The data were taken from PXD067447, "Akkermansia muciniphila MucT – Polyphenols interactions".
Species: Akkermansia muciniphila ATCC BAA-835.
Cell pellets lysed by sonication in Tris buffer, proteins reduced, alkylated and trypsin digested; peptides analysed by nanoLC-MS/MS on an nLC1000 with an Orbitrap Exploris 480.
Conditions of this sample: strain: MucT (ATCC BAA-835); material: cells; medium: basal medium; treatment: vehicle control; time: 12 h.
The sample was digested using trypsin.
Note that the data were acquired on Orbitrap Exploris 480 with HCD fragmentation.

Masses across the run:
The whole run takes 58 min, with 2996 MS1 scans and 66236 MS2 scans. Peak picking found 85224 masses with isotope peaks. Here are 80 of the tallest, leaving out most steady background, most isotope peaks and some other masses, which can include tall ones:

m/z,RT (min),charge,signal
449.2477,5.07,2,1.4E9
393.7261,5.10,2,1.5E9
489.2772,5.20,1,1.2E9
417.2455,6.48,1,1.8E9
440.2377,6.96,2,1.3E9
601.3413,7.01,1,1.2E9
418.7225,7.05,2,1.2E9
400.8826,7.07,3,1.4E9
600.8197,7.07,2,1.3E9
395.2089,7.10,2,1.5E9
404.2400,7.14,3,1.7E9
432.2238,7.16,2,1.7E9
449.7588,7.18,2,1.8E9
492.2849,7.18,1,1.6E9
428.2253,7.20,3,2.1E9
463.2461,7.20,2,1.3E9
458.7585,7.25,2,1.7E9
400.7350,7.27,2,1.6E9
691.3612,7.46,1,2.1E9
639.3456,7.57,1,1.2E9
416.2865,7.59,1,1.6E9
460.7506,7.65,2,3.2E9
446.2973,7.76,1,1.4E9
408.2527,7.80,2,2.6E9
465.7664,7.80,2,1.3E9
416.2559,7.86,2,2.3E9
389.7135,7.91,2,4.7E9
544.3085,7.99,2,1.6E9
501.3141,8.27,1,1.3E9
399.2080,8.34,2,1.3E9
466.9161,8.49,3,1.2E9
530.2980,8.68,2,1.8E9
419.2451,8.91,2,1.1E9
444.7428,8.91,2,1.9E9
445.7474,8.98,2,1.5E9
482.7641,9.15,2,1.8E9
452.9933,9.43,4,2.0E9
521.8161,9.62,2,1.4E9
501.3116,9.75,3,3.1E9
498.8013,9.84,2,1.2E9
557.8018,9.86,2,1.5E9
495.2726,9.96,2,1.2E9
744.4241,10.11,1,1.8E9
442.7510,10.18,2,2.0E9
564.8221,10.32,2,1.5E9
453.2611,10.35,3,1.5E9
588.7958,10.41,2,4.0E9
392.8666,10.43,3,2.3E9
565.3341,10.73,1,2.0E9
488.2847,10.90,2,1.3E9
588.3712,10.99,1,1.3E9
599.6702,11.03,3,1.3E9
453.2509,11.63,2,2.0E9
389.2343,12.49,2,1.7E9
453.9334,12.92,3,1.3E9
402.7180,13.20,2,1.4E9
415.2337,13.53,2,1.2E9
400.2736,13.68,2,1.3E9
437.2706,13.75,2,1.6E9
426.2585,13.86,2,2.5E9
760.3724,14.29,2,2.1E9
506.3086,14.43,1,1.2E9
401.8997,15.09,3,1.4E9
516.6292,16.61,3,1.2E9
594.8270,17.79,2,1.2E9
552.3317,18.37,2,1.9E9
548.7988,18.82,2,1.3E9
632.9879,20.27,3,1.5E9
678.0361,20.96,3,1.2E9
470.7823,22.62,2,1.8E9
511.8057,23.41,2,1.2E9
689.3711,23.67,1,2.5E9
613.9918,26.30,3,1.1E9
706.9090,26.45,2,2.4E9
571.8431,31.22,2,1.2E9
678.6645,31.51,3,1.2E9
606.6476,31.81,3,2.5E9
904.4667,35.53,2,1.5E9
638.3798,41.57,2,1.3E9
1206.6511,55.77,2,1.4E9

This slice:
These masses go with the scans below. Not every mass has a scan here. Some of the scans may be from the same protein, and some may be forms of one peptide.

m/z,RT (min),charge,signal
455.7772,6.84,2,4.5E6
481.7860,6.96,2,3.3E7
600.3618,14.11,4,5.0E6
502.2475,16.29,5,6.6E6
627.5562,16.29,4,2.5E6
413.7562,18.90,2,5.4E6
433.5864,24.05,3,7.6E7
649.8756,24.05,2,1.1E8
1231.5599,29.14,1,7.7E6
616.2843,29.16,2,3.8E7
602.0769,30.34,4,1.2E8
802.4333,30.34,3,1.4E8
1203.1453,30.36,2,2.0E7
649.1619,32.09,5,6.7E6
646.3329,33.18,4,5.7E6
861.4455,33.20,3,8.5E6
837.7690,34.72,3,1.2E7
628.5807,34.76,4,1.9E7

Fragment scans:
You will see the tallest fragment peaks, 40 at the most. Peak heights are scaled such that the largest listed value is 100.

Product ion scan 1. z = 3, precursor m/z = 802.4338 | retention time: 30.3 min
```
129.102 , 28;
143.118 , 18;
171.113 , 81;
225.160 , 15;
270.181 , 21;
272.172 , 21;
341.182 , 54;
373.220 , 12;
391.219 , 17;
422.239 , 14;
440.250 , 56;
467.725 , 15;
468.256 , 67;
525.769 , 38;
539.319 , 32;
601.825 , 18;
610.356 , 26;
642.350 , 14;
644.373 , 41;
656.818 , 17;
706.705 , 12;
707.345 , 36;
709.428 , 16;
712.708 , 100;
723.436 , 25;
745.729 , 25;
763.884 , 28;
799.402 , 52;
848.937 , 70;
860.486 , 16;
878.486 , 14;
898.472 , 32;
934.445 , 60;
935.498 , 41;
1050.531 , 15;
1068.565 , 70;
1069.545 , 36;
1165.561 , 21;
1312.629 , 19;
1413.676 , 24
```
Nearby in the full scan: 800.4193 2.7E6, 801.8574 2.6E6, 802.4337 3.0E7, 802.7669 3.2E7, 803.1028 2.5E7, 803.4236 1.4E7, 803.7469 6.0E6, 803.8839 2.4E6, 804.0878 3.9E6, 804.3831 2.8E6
Ion assignments: 143.118 = a(2), 171.113 = b(2), 270.181 = b(3), 272.172 = y(2), 341.182 = internal PDK, 373.220 = y(3), 391.219 = y(7)^2+, 440.250 = internal VPDK, 468.256 = y(9)^2+, 525.769 = y(10)^2+, 539.319 = internal PDKVV, 610.356 = b(6), 644.373 = y(6), 656.818 = y(12)^2+, 707.345 = y(13)^2+, 709.428 = b(7), 712.708 = y(20)^3+, 745.729 = y(21)^3+, 763.884 = y(14)^2+, 799.402 = y(15)^2+, 848.937 = y(16)^2+, 878.486 = y(8), 898.472 = y(17)^2+, 935.498 = y(9), 1050.531 = y(10), 1068.565 = y(20)^2+, 1165.561 = y(11), 1312.629 = y(12), 1413.676 = y(13)
First choice: VAVPDKVVALTFDDGPHGTLTPR [0.99]
Source protein: Polysaccharide deacetylase (Amuc_1500, B2UL49)

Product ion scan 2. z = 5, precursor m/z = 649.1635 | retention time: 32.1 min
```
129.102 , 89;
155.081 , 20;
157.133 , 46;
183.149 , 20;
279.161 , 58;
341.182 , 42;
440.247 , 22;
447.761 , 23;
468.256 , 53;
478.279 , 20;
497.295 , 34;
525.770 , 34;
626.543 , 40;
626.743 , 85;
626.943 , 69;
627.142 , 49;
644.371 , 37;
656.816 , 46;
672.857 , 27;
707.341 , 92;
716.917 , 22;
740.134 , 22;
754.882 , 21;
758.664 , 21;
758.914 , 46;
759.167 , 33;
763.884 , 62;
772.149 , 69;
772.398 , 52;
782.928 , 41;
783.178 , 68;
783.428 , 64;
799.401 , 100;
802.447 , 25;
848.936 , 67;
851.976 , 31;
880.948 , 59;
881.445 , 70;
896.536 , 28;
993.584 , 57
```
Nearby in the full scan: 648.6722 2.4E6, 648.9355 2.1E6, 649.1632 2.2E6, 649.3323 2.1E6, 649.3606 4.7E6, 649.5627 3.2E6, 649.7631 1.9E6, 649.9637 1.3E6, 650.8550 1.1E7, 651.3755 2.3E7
Against scan 1, the neutral mass is about 836.50 Da heavier. Recurring here: that scan's y(6), y(9)^2+, y(10)^2+, y(12)^2+, y(13)^2+, y(14)^2+, y(15)^2+ and y(16)^2+.
Ion assignments: 183.149 = a(2), 341.182 = internal PDK, 440.247 = internal VPDK, 468.256 = y(9)^2+, 525.770 = y(10)^2+, 626.543 = y(30)^5+, 626.743 = y(30)^5+ M+1, 626.943 = y(30)^5+ M+2, 627.142 = y(30)^5+ M+3, 644.371 = y(6), 656.816 = y(12)^2+, 707.341 = y(13)^2+, 754.882 = y(14)-18^2+, 763.884 = y(14)^2+, 799.401 = y(15)^2+, 848.936 = y(16)^2+
First choice: IPGVTVNRVAVPDKVVALTFDDGPHGTLTPR [0.90]
Source protein: Polysaccharide deacetylase (Amuc_1500, B2UL49)

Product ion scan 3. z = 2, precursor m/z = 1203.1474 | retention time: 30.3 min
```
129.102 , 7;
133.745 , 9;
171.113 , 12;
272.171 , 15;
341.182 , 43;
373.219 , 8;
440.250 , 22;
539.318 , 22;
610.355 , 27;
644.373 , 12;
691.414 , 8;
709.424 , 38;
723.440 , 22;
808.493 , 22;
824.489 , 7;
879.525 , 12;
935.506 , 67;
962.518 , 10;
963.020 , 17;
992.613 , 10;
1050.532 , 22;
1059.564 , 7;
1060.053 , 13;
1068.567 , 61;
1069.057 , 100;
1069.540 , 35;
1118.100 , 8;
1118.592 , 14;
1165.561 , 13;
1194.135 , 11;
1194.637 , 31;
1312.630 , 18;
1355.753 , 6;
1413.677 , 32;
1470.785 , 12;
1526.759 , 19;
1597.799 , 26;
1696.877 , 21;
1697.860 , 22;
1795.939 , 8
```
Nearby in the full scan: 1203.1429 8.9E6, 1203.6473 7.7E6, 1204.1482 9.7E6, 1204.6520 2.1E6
The same neutral mass as scan 1, at another charge and at about the same time. Shared peaks include scan 1's y(3), y(6), y(9), y(10), y(11), y(12), y(13) and y(20)^2+.
Ion assignments: 171.113 = b(2), 272.171 = y(2), 341.182 = internal PDK, 373.219 = y(3), 440.250 = internal VPDK, 539.318 = internal PDKVV, 610.355 = b(6), 644.373 = y(6), 691.414 = b(7)-18, 709.424 = b(7), 808.493 = b(8), 879.525 = b(9), 935.506 = y(9), 962.518 = y(18)^2+, 963.020 = y(18)^2+ M+1, 992.613 = b(10), 1050.532 = y(10), 1060.053 = y(20)-17^2+, 1068.567 = y(20)^2+, 1118.100 = y(21)^2+, 1118.592 = y(21)^2+ M+1, 1165.561 = y(11), 1194.135 = precursor-18^2+, 1194.637 = precursor-17^2+, 1312.630 = y(12), 1355.753 = b(13), 1413.677 = y(13), 1470.785 = b(14), 1526.759 = y(14), 1597.799 = y(15), 1696.877 = y(16), 1795.939 = y(17)
First choice: VAVPDKVVALTFDDGPHGTLTPR [0.99]
Source protein: Polysaccharide deacetylase (Amuc_1500, B2UL49)

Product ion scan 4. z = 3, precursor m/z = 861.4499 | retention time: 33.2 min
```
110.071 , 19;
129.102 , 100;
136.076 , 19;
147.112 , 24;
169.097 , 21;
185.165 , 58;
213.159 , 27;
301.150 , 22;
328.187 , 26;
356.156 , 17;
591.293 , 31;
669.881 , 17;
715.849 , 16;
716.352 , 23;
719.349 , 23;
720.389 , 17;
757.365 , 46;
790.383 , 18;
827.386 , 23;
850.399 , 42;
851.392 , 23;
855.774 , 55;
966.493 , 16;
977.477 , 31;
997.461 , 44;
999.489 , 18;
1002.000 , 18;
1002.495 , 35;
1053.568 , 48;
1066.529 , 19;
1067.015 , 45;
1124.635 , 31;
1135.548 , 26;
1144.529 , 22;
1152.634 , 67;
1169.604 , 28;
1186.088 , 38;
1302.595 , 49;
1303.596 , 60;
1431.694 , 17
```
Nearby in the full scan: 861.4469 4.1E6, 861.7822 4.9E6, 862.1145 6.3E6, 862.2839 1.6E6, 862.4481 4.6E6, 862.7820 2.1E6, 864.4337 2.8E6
Ion assignments: 129.102 = y(1)-18, 147.112 = y(1), 185.165 = a(2), 213.159 = b(2), 328.187 = b(3), 591.293 = y(5), 715.849 = y(12)^2+, 716.352 = y(12)^2+ M+1, 719.349 = y(6), 850.399 = y(7), 855.774 = precursor-17^3+, 997.461 = y(8), 1053.568 = b(9), 1124.635 = a(10), 1144.529 = y(9), 1152.634 = b(10), 1302.595 = y(11), 1303.596 = y(11) M+1
First choice: VLDILRDNNVKGTFFMQGC(+71.04)NVK [0.70]
Source protein: Polysaccharide deacetylase (Amuc_1500, B2UL49), if the peptide is right

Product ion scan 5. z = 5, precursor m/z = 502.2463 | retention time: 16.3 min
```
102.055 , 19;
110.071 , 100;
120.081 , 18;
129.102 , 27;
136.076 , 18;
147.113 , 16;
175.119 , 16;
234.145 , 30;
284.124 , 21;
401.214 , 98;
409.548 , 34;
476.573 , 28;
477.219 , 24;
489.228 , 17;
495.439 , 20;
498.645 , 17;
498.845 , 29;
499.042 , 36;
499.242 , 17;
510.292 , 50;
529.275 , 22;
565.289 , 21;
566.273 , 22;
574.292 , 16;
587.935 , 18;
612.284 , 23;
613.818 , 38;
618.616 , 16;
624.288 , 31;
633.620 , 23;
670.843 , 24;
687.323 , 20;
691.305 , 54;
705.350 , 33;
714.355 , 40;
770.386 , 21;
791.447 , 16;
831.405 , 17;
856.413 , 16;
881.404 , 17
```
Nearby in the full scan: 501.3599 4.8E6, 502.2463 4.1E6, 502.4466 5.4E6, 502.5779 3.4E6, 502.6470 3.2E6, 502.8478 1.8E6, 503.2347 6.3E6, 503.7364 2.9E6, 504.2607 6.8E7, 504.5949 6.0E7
Ion assignments: 102.055 = imm(E), 110.071 = imm(H), 129.102 = y(1)-18, 136.076 = imm(Y), 147.113 = y(1), 234.145 = y(2), 477.219 = b(8)^2+, 498.645 = precursor-18^5+, 498.845 = precursor-17^5+, 499.042 = precursor-17^5+ M+1, 499.242 = precursor-17^5+ M+2, 510.292 = y(4), 565.289 = y(9)-18^2+, 574.292 = y(9)^2+, 587.935 = b(15)^3+, 612.284 = b(11)^2+, 633.620 = b(16)^3+, 687.323 = b(6), 881.404 = b(15)^2+
First choice: RMVNEGHEVGNHTWNHVYLSK [0.90]
Source protein: Polysaccharide deacetylase (Amuc_1500, B2UL49)

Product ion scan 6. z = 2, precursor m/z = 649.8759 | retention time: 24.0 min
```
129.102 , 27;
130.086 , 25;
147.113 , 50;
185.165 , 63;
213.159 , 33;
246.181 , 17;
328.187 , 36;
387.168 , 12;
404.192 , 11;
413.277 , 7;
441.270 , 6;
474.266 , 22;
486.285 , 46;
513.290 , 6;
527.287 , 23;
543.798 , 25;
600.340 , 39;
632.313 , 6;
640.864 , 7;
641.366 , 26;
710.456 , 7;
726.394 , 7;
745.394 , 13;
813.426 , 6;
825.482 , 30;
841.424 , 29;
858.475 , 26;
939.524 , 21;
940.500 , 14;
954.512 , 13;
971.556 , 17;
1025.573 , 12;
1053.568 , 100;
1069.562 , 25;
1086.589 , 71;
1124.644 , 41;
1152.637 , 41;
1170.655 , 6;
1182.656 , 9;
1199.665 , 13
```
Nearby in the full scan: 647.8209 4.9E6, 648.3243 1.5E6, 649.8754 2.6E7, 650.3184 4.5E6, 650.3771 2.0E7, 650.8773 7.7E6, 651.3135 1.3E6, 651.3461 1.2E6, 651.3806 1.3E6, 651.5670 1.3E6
Ion assignments: 129.102 = y(1)-18, 130.086 = y(1)-17, 147.113 = y(1), 185.165 = a(2), 213.159 = b(2), 246.181 = y(2), 328.187 = b(3), 413.277 = a(4), 441.270 = b(4), 474.266 = y(4), 486.285 = y(8)^2+, 527.287 = b(9)^2+, 543.798 = y(9)^2+, 600.340 = y(10)^2+, 640.864 = precursor-18^2+, 641.366 = precursor-17^2+, 710.456 = b(6), 745.394 = y(6), 825.482 = b(7), 858.475 = y(7), 939.524 = b(8), 971.556 = y(8), 1025.573 = a(9), 1053.568 = b(9), 1069.562 = y(9)-17, 1086.589 = y(9), 1124.644 = a(10), 1152.637 = b(10), 1182.656 = y(10)-17, 1199.665 = y(10)
First choice: VLDILRDNNVK [0.99]
Source protein: Polysaccharide deacetylase (Amuc_1500, B2UL49)

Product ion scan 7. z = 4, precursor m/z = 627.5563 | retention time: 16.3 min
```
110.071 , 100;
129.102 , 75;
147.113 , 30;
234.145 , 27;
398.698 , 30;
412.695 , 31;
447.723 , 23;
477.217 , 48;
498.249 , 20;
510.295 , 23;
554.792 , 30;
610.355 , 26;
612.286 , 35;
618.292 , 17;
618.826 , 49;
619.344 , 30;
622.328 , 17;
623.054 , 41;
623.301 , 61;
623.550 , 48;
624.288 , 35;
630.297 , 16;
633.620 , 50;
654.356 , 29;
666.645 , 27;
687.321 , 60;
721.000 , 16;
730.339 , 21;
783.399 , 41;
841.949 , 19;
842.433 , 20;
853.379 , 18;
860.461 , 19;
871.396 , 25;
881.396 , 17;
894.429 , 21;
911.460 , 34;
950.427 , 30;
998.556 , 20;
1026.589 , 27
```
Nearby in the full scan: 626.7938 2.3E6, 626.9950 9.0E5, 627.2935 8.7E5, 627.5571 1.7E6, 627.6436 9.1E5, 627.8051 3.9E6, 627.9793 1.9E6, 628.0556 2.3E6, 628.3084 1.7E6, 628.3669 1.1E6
The same neutral mass as scan 5, at another charge and at about the same time. The peaks in common include scan 5's b(6), b(8)^2+, b(11)^2+, b(15)^2+, b(16)^3+, y(1), y(2) and y(4).
Ion assignments: 110.071 = imm(H), 129.102 = y(1)-18, 147.113 = y(1), 234.145 = y(2), 412.695 = b(7)^2+, 477.217 = b(8)^2+, 510.295 = y(4), 612.286 = b(11)^2+, 623.054 = precursor-18^4+, 623.301 = precursor-17^4+, 623.550 = precursor-17^4+ M+1, 630.297 = b(5), 633.620 = b(16)^3+, 666.645 = b(17)^3+, 687.321 = b(6), 721.000 = b(18)^3+, 860.461 = y(7), 881.396 = b(15)^2+
First choice: RMVNEGHEVGNHTWNHVYLSK [0.99]
Source protein: Polysaccharide deacetylase (Amuc_1500, B2UL49)

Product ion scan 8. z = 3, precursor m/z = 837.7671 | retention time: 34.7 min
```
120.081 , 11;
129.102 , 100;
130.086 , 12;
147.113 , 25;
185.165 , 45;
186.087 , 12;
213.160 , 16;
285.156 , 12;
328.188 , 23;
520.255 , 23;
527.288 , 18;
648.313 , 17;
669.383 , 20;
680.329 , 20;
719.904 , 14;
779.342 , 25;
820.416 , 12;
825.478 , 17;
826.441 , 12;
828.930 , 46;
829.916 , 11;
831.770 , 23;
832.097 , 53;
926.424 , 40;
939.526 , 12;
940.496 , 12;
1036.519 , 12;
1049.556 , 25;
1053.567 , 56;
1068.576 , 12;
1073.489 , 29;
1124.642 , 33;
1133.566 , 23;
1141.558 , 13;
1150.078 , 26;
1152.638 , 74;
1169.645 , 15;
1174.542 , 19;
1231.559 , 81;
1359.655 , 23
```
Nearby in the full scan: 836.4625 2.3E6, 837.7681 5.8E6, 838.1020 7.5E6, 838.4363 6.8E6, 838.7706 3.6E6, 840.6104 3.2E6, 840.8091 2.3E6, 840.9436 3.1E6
Relative to scan 6, the neutral mass is about 1212.54 Da heavier. Recurring here: scan 6's b(2), b(3), b(7), b(8), b(9), b(9)^2+, b(10) and y(1). Moved by the same mass, divided by the ion's charge: that scan's y(9)^2+ to 1150.078 (y(20)^2+ here).
Ion assignments: 120.081 = imm(F), 129.102 = y(1)-18, 130.086 = y(1)-17, 147.113 = y(1), 185.165 = a(2), 186.087 = internal QG, 213.160 = b(2), 328.188 = b(3), 520.255 = y(5), 527.288 = b(9)^2+, 648.313 = y(6), 669.383 = b(12)^2+, 680.329 = y(12)^2+, 719.904 = b(13)^2+, 825.478 = b(7), 831.770 = precursor-18^3+, 832.097 = precursor-17^3+, 926.424 = y(8), 939.526 = b(8), 1053.567 = b(9), 1073.489 = y(9), 1124.642 = a(10), 1133.566 = b(20)^2+, 1141.558 = y(20)-17^2+, 1150.078 = y(20)^2+, 1152.638 = b(10), 1174.542 = y(10), 1231.559 = y(11), 1359.655 = y(12)
First choice: VLDILRDNNVKGTFFMQGCNVK [0.99]
Source protein: Polysaccharide deacetylase (Amuc_1500, B2UL49)

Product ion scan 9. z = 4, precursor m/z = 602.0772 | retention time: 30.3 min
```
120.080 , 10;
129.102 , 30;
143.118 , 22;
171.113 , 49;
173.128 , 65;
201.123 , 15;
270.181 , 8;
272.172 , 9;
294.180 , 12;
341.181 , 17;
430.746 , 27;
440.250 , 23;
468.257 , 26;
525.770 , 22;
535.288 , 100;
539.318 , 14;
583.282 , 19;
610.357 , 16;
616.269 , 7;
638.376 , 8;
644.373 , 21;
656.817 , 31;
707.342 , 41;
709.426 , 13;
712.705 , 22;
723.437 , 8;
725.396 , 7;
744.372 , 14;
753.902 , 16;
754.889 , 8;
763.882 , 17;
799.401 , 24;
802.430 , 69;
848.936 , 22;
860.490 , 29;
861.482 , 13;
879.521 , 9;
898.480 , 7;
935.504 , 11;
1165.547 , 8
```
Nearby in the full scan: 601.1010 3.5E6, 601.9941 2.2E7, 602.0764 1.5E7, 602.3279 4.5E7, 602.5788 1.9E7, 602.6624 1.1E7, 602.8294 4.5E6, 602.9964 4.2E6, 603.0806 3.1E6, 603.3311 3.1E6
Same neutral mass as scan 1, at another charge and at about the same time. Recurring here: that scan's y(9)^2+, y(10)^2+, y(12)^2+, y(13)^2+, y(14)^2+, y(15)^2+, y(16)^2+ and y(20)^3+.
Ion assignments: 120.080 = imm(F), 143.118 = a(2), 171.113 = b(2), 270.181 = b(3), 272.172 = y(2), 294.180 = y(5)^2+, 341.181 = internal PDK, 440.250 = internal VPDK, 468.257 = y(9)^2+, 525.770 = y(10)^2+, 539.318 = internal PDKVV, 583.282 = y(11)^2+, 610.357 = b(6), 644.373 = y(6), 656.817 = y(12)^2+, 707.342 = y(13)^2+, 709.426 = b(7), 712.705 = y(20)^3+, 763.882 = y(14)^2+, 799.401 = y(15)^2+, 802.430 = precursor^3+, 848.936 = y(16)^2+, 879.521 = b(9), 935.504 = y(9)
First choice: VAVPDKVVALTFDDGPHGTLTPR [0.99]
Source protein: Polysaccharide deacetylase (Amuc_1500, B2UL49)

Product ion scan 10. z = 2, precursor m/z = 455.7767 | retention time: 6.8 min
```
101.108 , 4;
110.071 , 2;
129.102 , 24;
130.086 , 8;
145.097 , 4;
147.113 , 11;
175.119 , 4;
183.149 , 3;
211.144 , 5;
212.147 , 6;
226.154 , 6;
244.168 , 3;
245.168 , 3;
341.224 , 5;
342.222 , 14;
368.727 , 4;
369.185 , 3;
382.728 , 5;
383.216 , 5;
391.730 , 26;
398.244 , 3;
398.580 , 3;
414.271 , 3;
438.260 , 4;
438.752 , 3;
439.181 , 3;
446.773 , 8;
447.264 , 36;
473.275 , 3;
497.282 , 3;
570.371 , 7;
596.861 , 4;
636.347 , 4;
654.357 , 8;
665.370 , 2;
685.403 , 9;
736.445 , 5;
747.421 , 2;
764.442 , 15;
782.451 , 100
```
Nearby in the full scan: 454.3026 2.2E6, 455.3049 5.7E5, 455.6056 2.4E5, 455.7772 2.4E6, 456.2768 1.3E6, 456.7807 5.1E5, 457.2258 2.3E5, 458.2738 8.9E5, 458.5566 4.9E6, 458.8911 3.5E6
Ion assignments: 101.108 = a(1), 129.102 = y(1)-18, 130.086 = y(1)-17, 147.113 = y(1), 226.154 = b(2), 369.185 = internal PDR, 382.728 = b(7)^2+, 383.216 = y(7)-17^2+, 391.730 = y(7)^2+, 414.271 = y(4), 446.773 = precursor-18^2+, 447.264 = precursor-17^2+, 497.282 = b(4), 570.371 = y(5), 636.347 = internal PDRPAV, 665.370 = b(6), 685.403 = y(6), 736.445 = a(7), 747.421 = b(7)-17, 764.442 = b(7), 782.451 = y(7)
First choice: KPDRPAVK [0.99]
Source protein: Polysaccharide deacetylase (Amuc_1500, B2UL49)

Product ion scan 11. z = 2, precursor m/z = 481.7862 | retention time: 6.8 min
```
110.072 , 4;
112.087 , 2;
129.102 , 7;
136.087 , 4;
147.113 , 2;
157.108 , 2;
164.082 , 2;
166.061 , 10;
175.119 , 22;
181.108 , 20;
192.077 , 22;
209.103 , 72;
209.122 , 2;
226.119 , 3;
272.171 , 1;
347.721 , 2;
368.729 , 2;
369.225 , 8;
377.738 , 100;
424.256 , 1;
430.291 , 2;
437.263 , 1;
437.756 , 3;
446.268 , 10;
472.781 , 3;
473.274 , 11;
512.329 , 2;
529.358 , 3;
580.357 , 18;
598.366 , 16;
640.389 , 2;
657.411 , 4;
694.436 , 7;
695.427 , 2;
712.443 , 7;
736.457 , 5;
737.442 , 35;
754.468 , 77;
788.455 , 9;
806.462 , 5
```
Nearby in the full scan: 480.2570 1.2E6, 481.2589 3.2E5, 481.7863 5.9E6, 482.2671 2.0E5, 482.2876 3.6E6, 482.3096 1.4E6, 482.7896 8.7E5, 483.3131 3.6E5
Ion assignments: 110.072 = imm(H), 112.087 = imm(R-17), 157.108 = y(1)-18, 175.119 = y(1), 181.108 = a(2), 209.103 = b(2), 226.119 = internal PQ, 369.225 = y(6)-17^2+, 377.738 = y(6)^2+, 424.256 = internal PQVV, 430.291 = y(3), 437.756 = y(7)-17^2+, 446.268 = y(7)^2+, 472.781 = precursor-18^2+, 473.274 = precursor-17^2+, 512.329 = y(4)-17, 529.358 = y(4), 580.357 = internal PQVVR, 640.389 = y(5)-17, 657.411 = y(5), 737.442 = y(6)-17, 754.468 = y(6), 788.455 = b(7)
First choice: AHPQVVRR [0.99]
Source protein: Polysaccharide deacetylase (Amuc_1500, B2UL49)

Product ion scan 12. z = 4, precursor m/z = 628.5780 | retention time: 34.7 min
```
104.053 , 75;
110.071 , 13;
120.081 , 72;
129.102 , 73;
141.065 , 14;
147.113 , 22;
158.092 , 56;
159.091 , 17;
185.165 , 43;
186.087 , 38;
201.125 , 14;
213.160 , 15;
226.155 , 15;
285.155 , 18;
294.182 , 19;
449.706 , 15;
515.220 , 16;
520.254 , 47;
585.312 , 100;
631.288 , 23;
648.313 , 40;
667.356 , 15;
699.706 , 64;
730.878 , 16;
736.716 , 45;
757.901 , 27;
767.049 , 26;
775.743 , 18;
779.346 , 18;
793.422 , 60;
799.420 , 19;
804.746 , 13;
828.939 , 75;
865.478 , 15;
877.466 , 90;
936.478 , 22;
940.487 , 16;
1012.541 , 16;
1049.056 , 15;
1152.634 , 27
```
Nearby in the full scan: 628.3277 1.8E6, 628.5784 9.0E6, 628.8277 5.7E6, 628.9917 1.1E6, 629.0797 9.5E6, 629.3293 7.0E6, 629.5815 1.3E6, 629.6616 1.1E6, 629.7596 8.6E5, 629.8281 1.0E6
Same neutral mass as scan 8, in a different charge state and at about the same time. Recurring here: scan 8's b(2), b(10), y(1), y(5) and y(6).
Ion assignments: 104.053 = imm(M), 120.081 = imm(F), 129.102 = y(1)-18, 147.113 = y(1), 185.165 = a(2), 213.160 = b(2), 520.254 = y(5), 631.288 = y(6)-17, 648.313 = y(6), 767.049 = y(20)^3+, 779.346 = y(7), 804.746 = y(21)^3+, 1152.634 = b(10)
First choice: VLDILRDNNVKGTFFMQGCNVK [0.90]
Source protein: Polysaccharide deacetylase (Amuc_1500, B2UL49)

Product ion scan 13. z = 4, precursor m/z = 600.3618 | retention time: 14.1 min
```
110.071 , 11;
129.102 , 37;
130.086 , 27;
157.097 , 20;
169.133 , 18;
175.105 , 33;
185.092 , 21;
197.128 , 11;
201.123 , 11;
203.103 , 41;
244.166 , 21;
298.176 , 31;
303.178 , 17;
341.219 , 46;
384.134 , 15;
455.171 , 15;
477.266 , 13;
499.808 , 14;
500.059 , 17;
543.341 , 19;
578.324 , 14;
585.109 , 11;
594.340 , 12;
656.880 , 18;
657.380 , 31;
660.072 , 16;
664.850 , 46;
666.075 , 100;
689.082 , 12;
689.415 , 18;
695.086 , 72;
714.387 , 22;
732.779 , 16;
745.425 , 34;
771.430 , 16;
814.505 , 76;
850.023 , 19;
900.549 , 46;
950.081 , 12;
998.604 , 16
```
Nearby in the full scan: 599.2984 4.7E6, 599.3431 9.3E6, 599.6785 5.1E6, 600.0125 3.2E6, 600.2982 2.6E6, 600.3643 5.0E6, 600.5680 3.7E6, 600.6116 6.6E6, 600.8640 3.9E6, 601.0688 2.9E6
Ion assignments: 129.102 = y(1)-18, 130.086 = y(1)-17, 169.133 = internal PV-28, 175.105 = a(2), 185.092 = b(2)-18, 197.128 = internal PV, 201.123 = internal IS, 203.103 = b(2), 244.166 = y(2), 298.176 = b(3)-18, 341.219 = y(3), 543.341 = y(15)^3+, 666.075 = y(19)^3+, 695.086 = y(20)^3+, 732.779 = y(21)^3+, 771.430 = b(8), 814.505 = y(15)^2+, 850.023 = y(16)^2+, 900.549 = y(17)^2+, 950.081 = y(18)^2+, 998.604 = y(19)^2+
First choice: TTISPVTAPGKKPDRPAVKLPPK [0.90]
Source protein: Polysaccharide deacetylase (Amuc_1500, B2UL49)

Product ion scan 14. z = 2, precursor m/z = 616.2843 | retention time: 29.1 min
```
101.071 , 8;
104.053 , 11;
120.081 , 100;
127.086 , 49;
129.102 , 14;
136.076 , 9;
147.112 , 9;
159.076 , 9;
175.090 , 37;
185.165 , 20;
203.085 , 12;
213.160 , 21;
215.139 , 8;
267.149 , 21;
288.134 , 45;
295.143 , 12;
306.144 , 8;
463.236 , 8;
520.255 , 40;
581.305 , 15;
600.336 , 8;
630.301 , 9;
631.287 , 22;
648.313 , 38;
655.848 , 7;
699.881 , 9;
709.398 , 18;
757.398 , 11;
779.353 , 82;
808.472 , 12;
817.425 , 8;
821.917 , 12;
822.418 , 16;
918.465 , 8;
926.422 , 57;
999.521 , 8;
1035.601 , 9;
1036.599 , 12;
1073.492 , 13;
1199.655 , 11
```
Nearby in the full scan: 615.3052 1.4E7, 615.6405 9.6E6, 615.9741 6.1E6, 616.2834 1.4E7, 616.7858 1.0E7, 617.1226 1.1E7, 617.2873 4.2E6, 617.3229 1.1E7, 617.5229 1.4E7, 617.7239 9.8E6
Against scan 8, the neutral mass is about 1279.73 Da lighter. The peaks in common include scan 8's y(1), y(5), y(6), y(8) and y(9).
Ion assignments: 101.071 = imm(Q), 104.053 = imm(M), 120.081 = imm(F), 129.102 = y(1)-18, 147.112 = y(1), 159.076 = b(2), 267.149 = internal FF-28, 288.134 = b(3)-18, 295.143 = internal FF, 306.144 = b(3), 463.236 = y(4), 520.255 = y(5), 631.287 = y(6)-17, 648.313 = y(6), 779.353 = y(7), 926.422 = y(8), 1073.492 = y(9)
First choice: GTFFMQGCNVK [0.99]
Source protein: Polysaccharide deacetylase (Amuc_1500, B2UL49)
Further peaks fit a co-eluting peptide: AMEDAQYNLVKFTSAR/3 at m/z 615.31, with 203.085 = b(2), 581.305 = y(5), 709.398 = y(6), 808.472 = y(7), 1035.601 = y(9)

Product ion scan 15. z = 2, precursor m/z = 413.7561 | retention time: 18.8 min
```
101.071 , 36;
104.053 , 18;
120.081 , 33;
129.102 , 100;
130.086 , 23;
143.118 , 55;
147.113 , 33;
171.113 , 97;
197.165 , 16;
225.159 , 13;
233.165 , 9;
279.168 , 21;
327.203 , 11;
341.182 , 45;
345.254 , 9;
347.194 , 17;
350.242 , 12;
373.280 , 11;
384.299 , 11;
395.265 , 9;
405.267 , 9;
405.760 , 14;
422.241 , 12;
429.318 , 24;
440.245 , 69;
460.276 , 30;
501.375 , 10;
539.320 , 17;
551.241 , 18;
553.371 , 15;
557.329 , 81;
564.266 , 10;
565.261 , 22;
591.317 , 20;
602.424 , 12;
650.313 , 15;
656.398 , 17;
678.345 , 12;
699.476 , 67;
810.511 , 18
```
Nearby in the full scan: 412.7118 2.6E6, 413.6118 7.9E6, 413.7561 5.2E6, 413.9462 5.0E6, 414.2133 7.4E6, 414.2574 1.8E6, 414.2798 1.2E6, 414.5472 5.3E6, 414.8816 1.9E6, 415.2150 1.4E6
Ion assignments: 143.118 = a(2), 171.113 = b(2), 279.168 = y(5)^2+, 341.182 = internal PDK, 460.276 = y(4), 539.320 = y(5)-18, 557.329 = y(5), 656.398 = y(6)
First choice: VAVPDKVV [0.98]
Source protein: Polysaccharide deacetylase (Amuc_1500, B2UL49)

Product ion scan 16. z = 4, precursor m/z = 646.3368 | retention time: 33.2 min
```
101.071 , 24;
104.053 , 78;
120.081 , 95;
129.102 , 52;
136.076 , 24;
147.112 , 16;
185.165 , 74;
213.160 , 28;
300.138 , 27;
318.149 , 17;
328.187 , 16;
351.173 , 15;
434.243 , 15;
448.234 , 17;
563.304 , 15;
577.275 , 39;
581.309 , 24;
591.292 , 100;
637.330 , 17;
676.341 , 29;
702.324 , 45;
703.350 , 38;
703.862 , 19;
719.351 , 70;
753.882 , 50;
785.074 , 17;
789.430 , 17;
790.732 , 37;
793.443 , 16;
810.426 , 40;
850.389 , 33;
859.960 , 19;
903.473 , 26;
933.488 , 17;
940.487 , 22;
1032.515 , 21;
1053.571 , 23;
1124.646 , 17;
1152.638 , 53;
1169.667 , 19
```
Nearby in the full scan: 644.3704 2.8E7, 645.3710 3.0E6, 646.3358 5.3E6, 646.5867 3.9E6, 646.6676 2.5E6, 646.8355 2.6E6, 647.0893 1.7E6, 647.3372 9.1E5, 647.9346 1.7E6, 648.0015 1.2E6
Ion assignments: 101.071 = imm(Q), 104.053 = imm(M), 120.081 = imm(F), 129.102 = y(1)-18, 147.112 = y(1), 185.165 = a(2), 213.160 = b(2), 328.187 = b(3), 434.243 = internal KGTF, 591.292 = y(5), 702.324 = y(6)-17, 719.351 = y(6), 790.732 = y(20)^3+, 793.443 = b(14)^2+, 850.389 = y(7), 1053.571 = b(9), 1124.646 = a(10), 1152.638 = b(10)
First choice: VLDILRDNNVKGTFFMQGC(+71.04)NVK [0.35]
Source protein: Polysaccharide deacetylase (Amuc_1500, B2UL49), if the peptide is right

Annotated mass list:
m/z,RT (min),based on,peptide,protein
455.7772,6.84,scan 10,KPDRPAVK,Polysaccharide deacetylase (B2UL49)
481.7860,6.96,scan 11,AHPQVVRR,Polysaccharide deacetylase (B2UL49)
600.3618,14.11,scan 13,TTISPVTAPGKKPDRPAVKLPPK,Polysaccharide deacetylase (B2UL49)
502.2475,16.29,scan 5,RMVNEGHEVGNHTWNHVYLSK,Polysaccharide deacetylase (B2UL49)
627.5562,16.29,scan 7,RMVNEGHEVGNHTWNHVYLSK,Polysaccharide deacetylase (B2UL49)
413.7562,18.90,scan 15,VAVPDKVV,Polysaccharide deacetylase (B2UL49)
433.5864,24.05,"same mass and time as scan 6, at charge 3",VLDILRDNNVK,Polysaccharide deacetylase (B2UL49)
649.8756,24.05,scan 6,VLDILRDNNVK,Polysaccharide deacetylase (B2UL49)
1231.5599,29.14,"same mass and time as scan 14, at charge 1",GTFFMQGCNVK,Polysaccharide deacetylase (B2UL49)
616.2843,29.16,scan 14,GTFFMQGCNVK,Polysaccharide deacetylase (B2UL49)
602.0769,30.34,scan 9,VAVPDKVVALTFDDGPHGTLTPR,Polysaccharide deacetylase (B2UL49)
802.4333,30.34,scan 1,VAVPDKVVALTFDDGPHGTLTPR,Polysaccharide deacetylase (B2UL49)
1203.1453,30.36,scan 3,VAVPDKVVALTFDDGPHGTLTPR,Polysaccharide deacetylase (B2UL49)
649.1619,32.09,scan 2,IPGVTVNRVAVPDKVVALTFDDGPHGTLTPR,Polysaccharide deacetylase (B2UL49)
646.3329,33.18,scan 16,VLDILRDNNVKGTFFMQGC(+71.04)NVK (only a guess),"Polysaccharide deacetylase (B2UL49), if the peptide is right"
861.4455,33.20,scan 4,VLDILRDNNVKGTFFMQGC(+71.04)NVK (uncertain),"Polysaccharide deacetylase (B2UL49), if the peptide is right"
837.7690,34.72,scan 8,VLDILRDNNVKGTFFMQGCNVK,Polysaccharide deacetylase (B2UL49)
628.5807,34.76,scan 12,VLDILRDNNVKGTFFMQGCNVK,Polysaccharide deacetylase (B2UL49)

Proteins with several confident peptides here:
- Scans 1, 2, 3, 5, 6, 7, 8, 9, 10, 11, 12, 13, 14 and 15: 10 peptides of Polysaccharide deacetylase (Amuc_1500, B2UL49). These scans cover residues 34-56 and 76-156 of its 320 residues. Scans 4 and 16 may belong here too.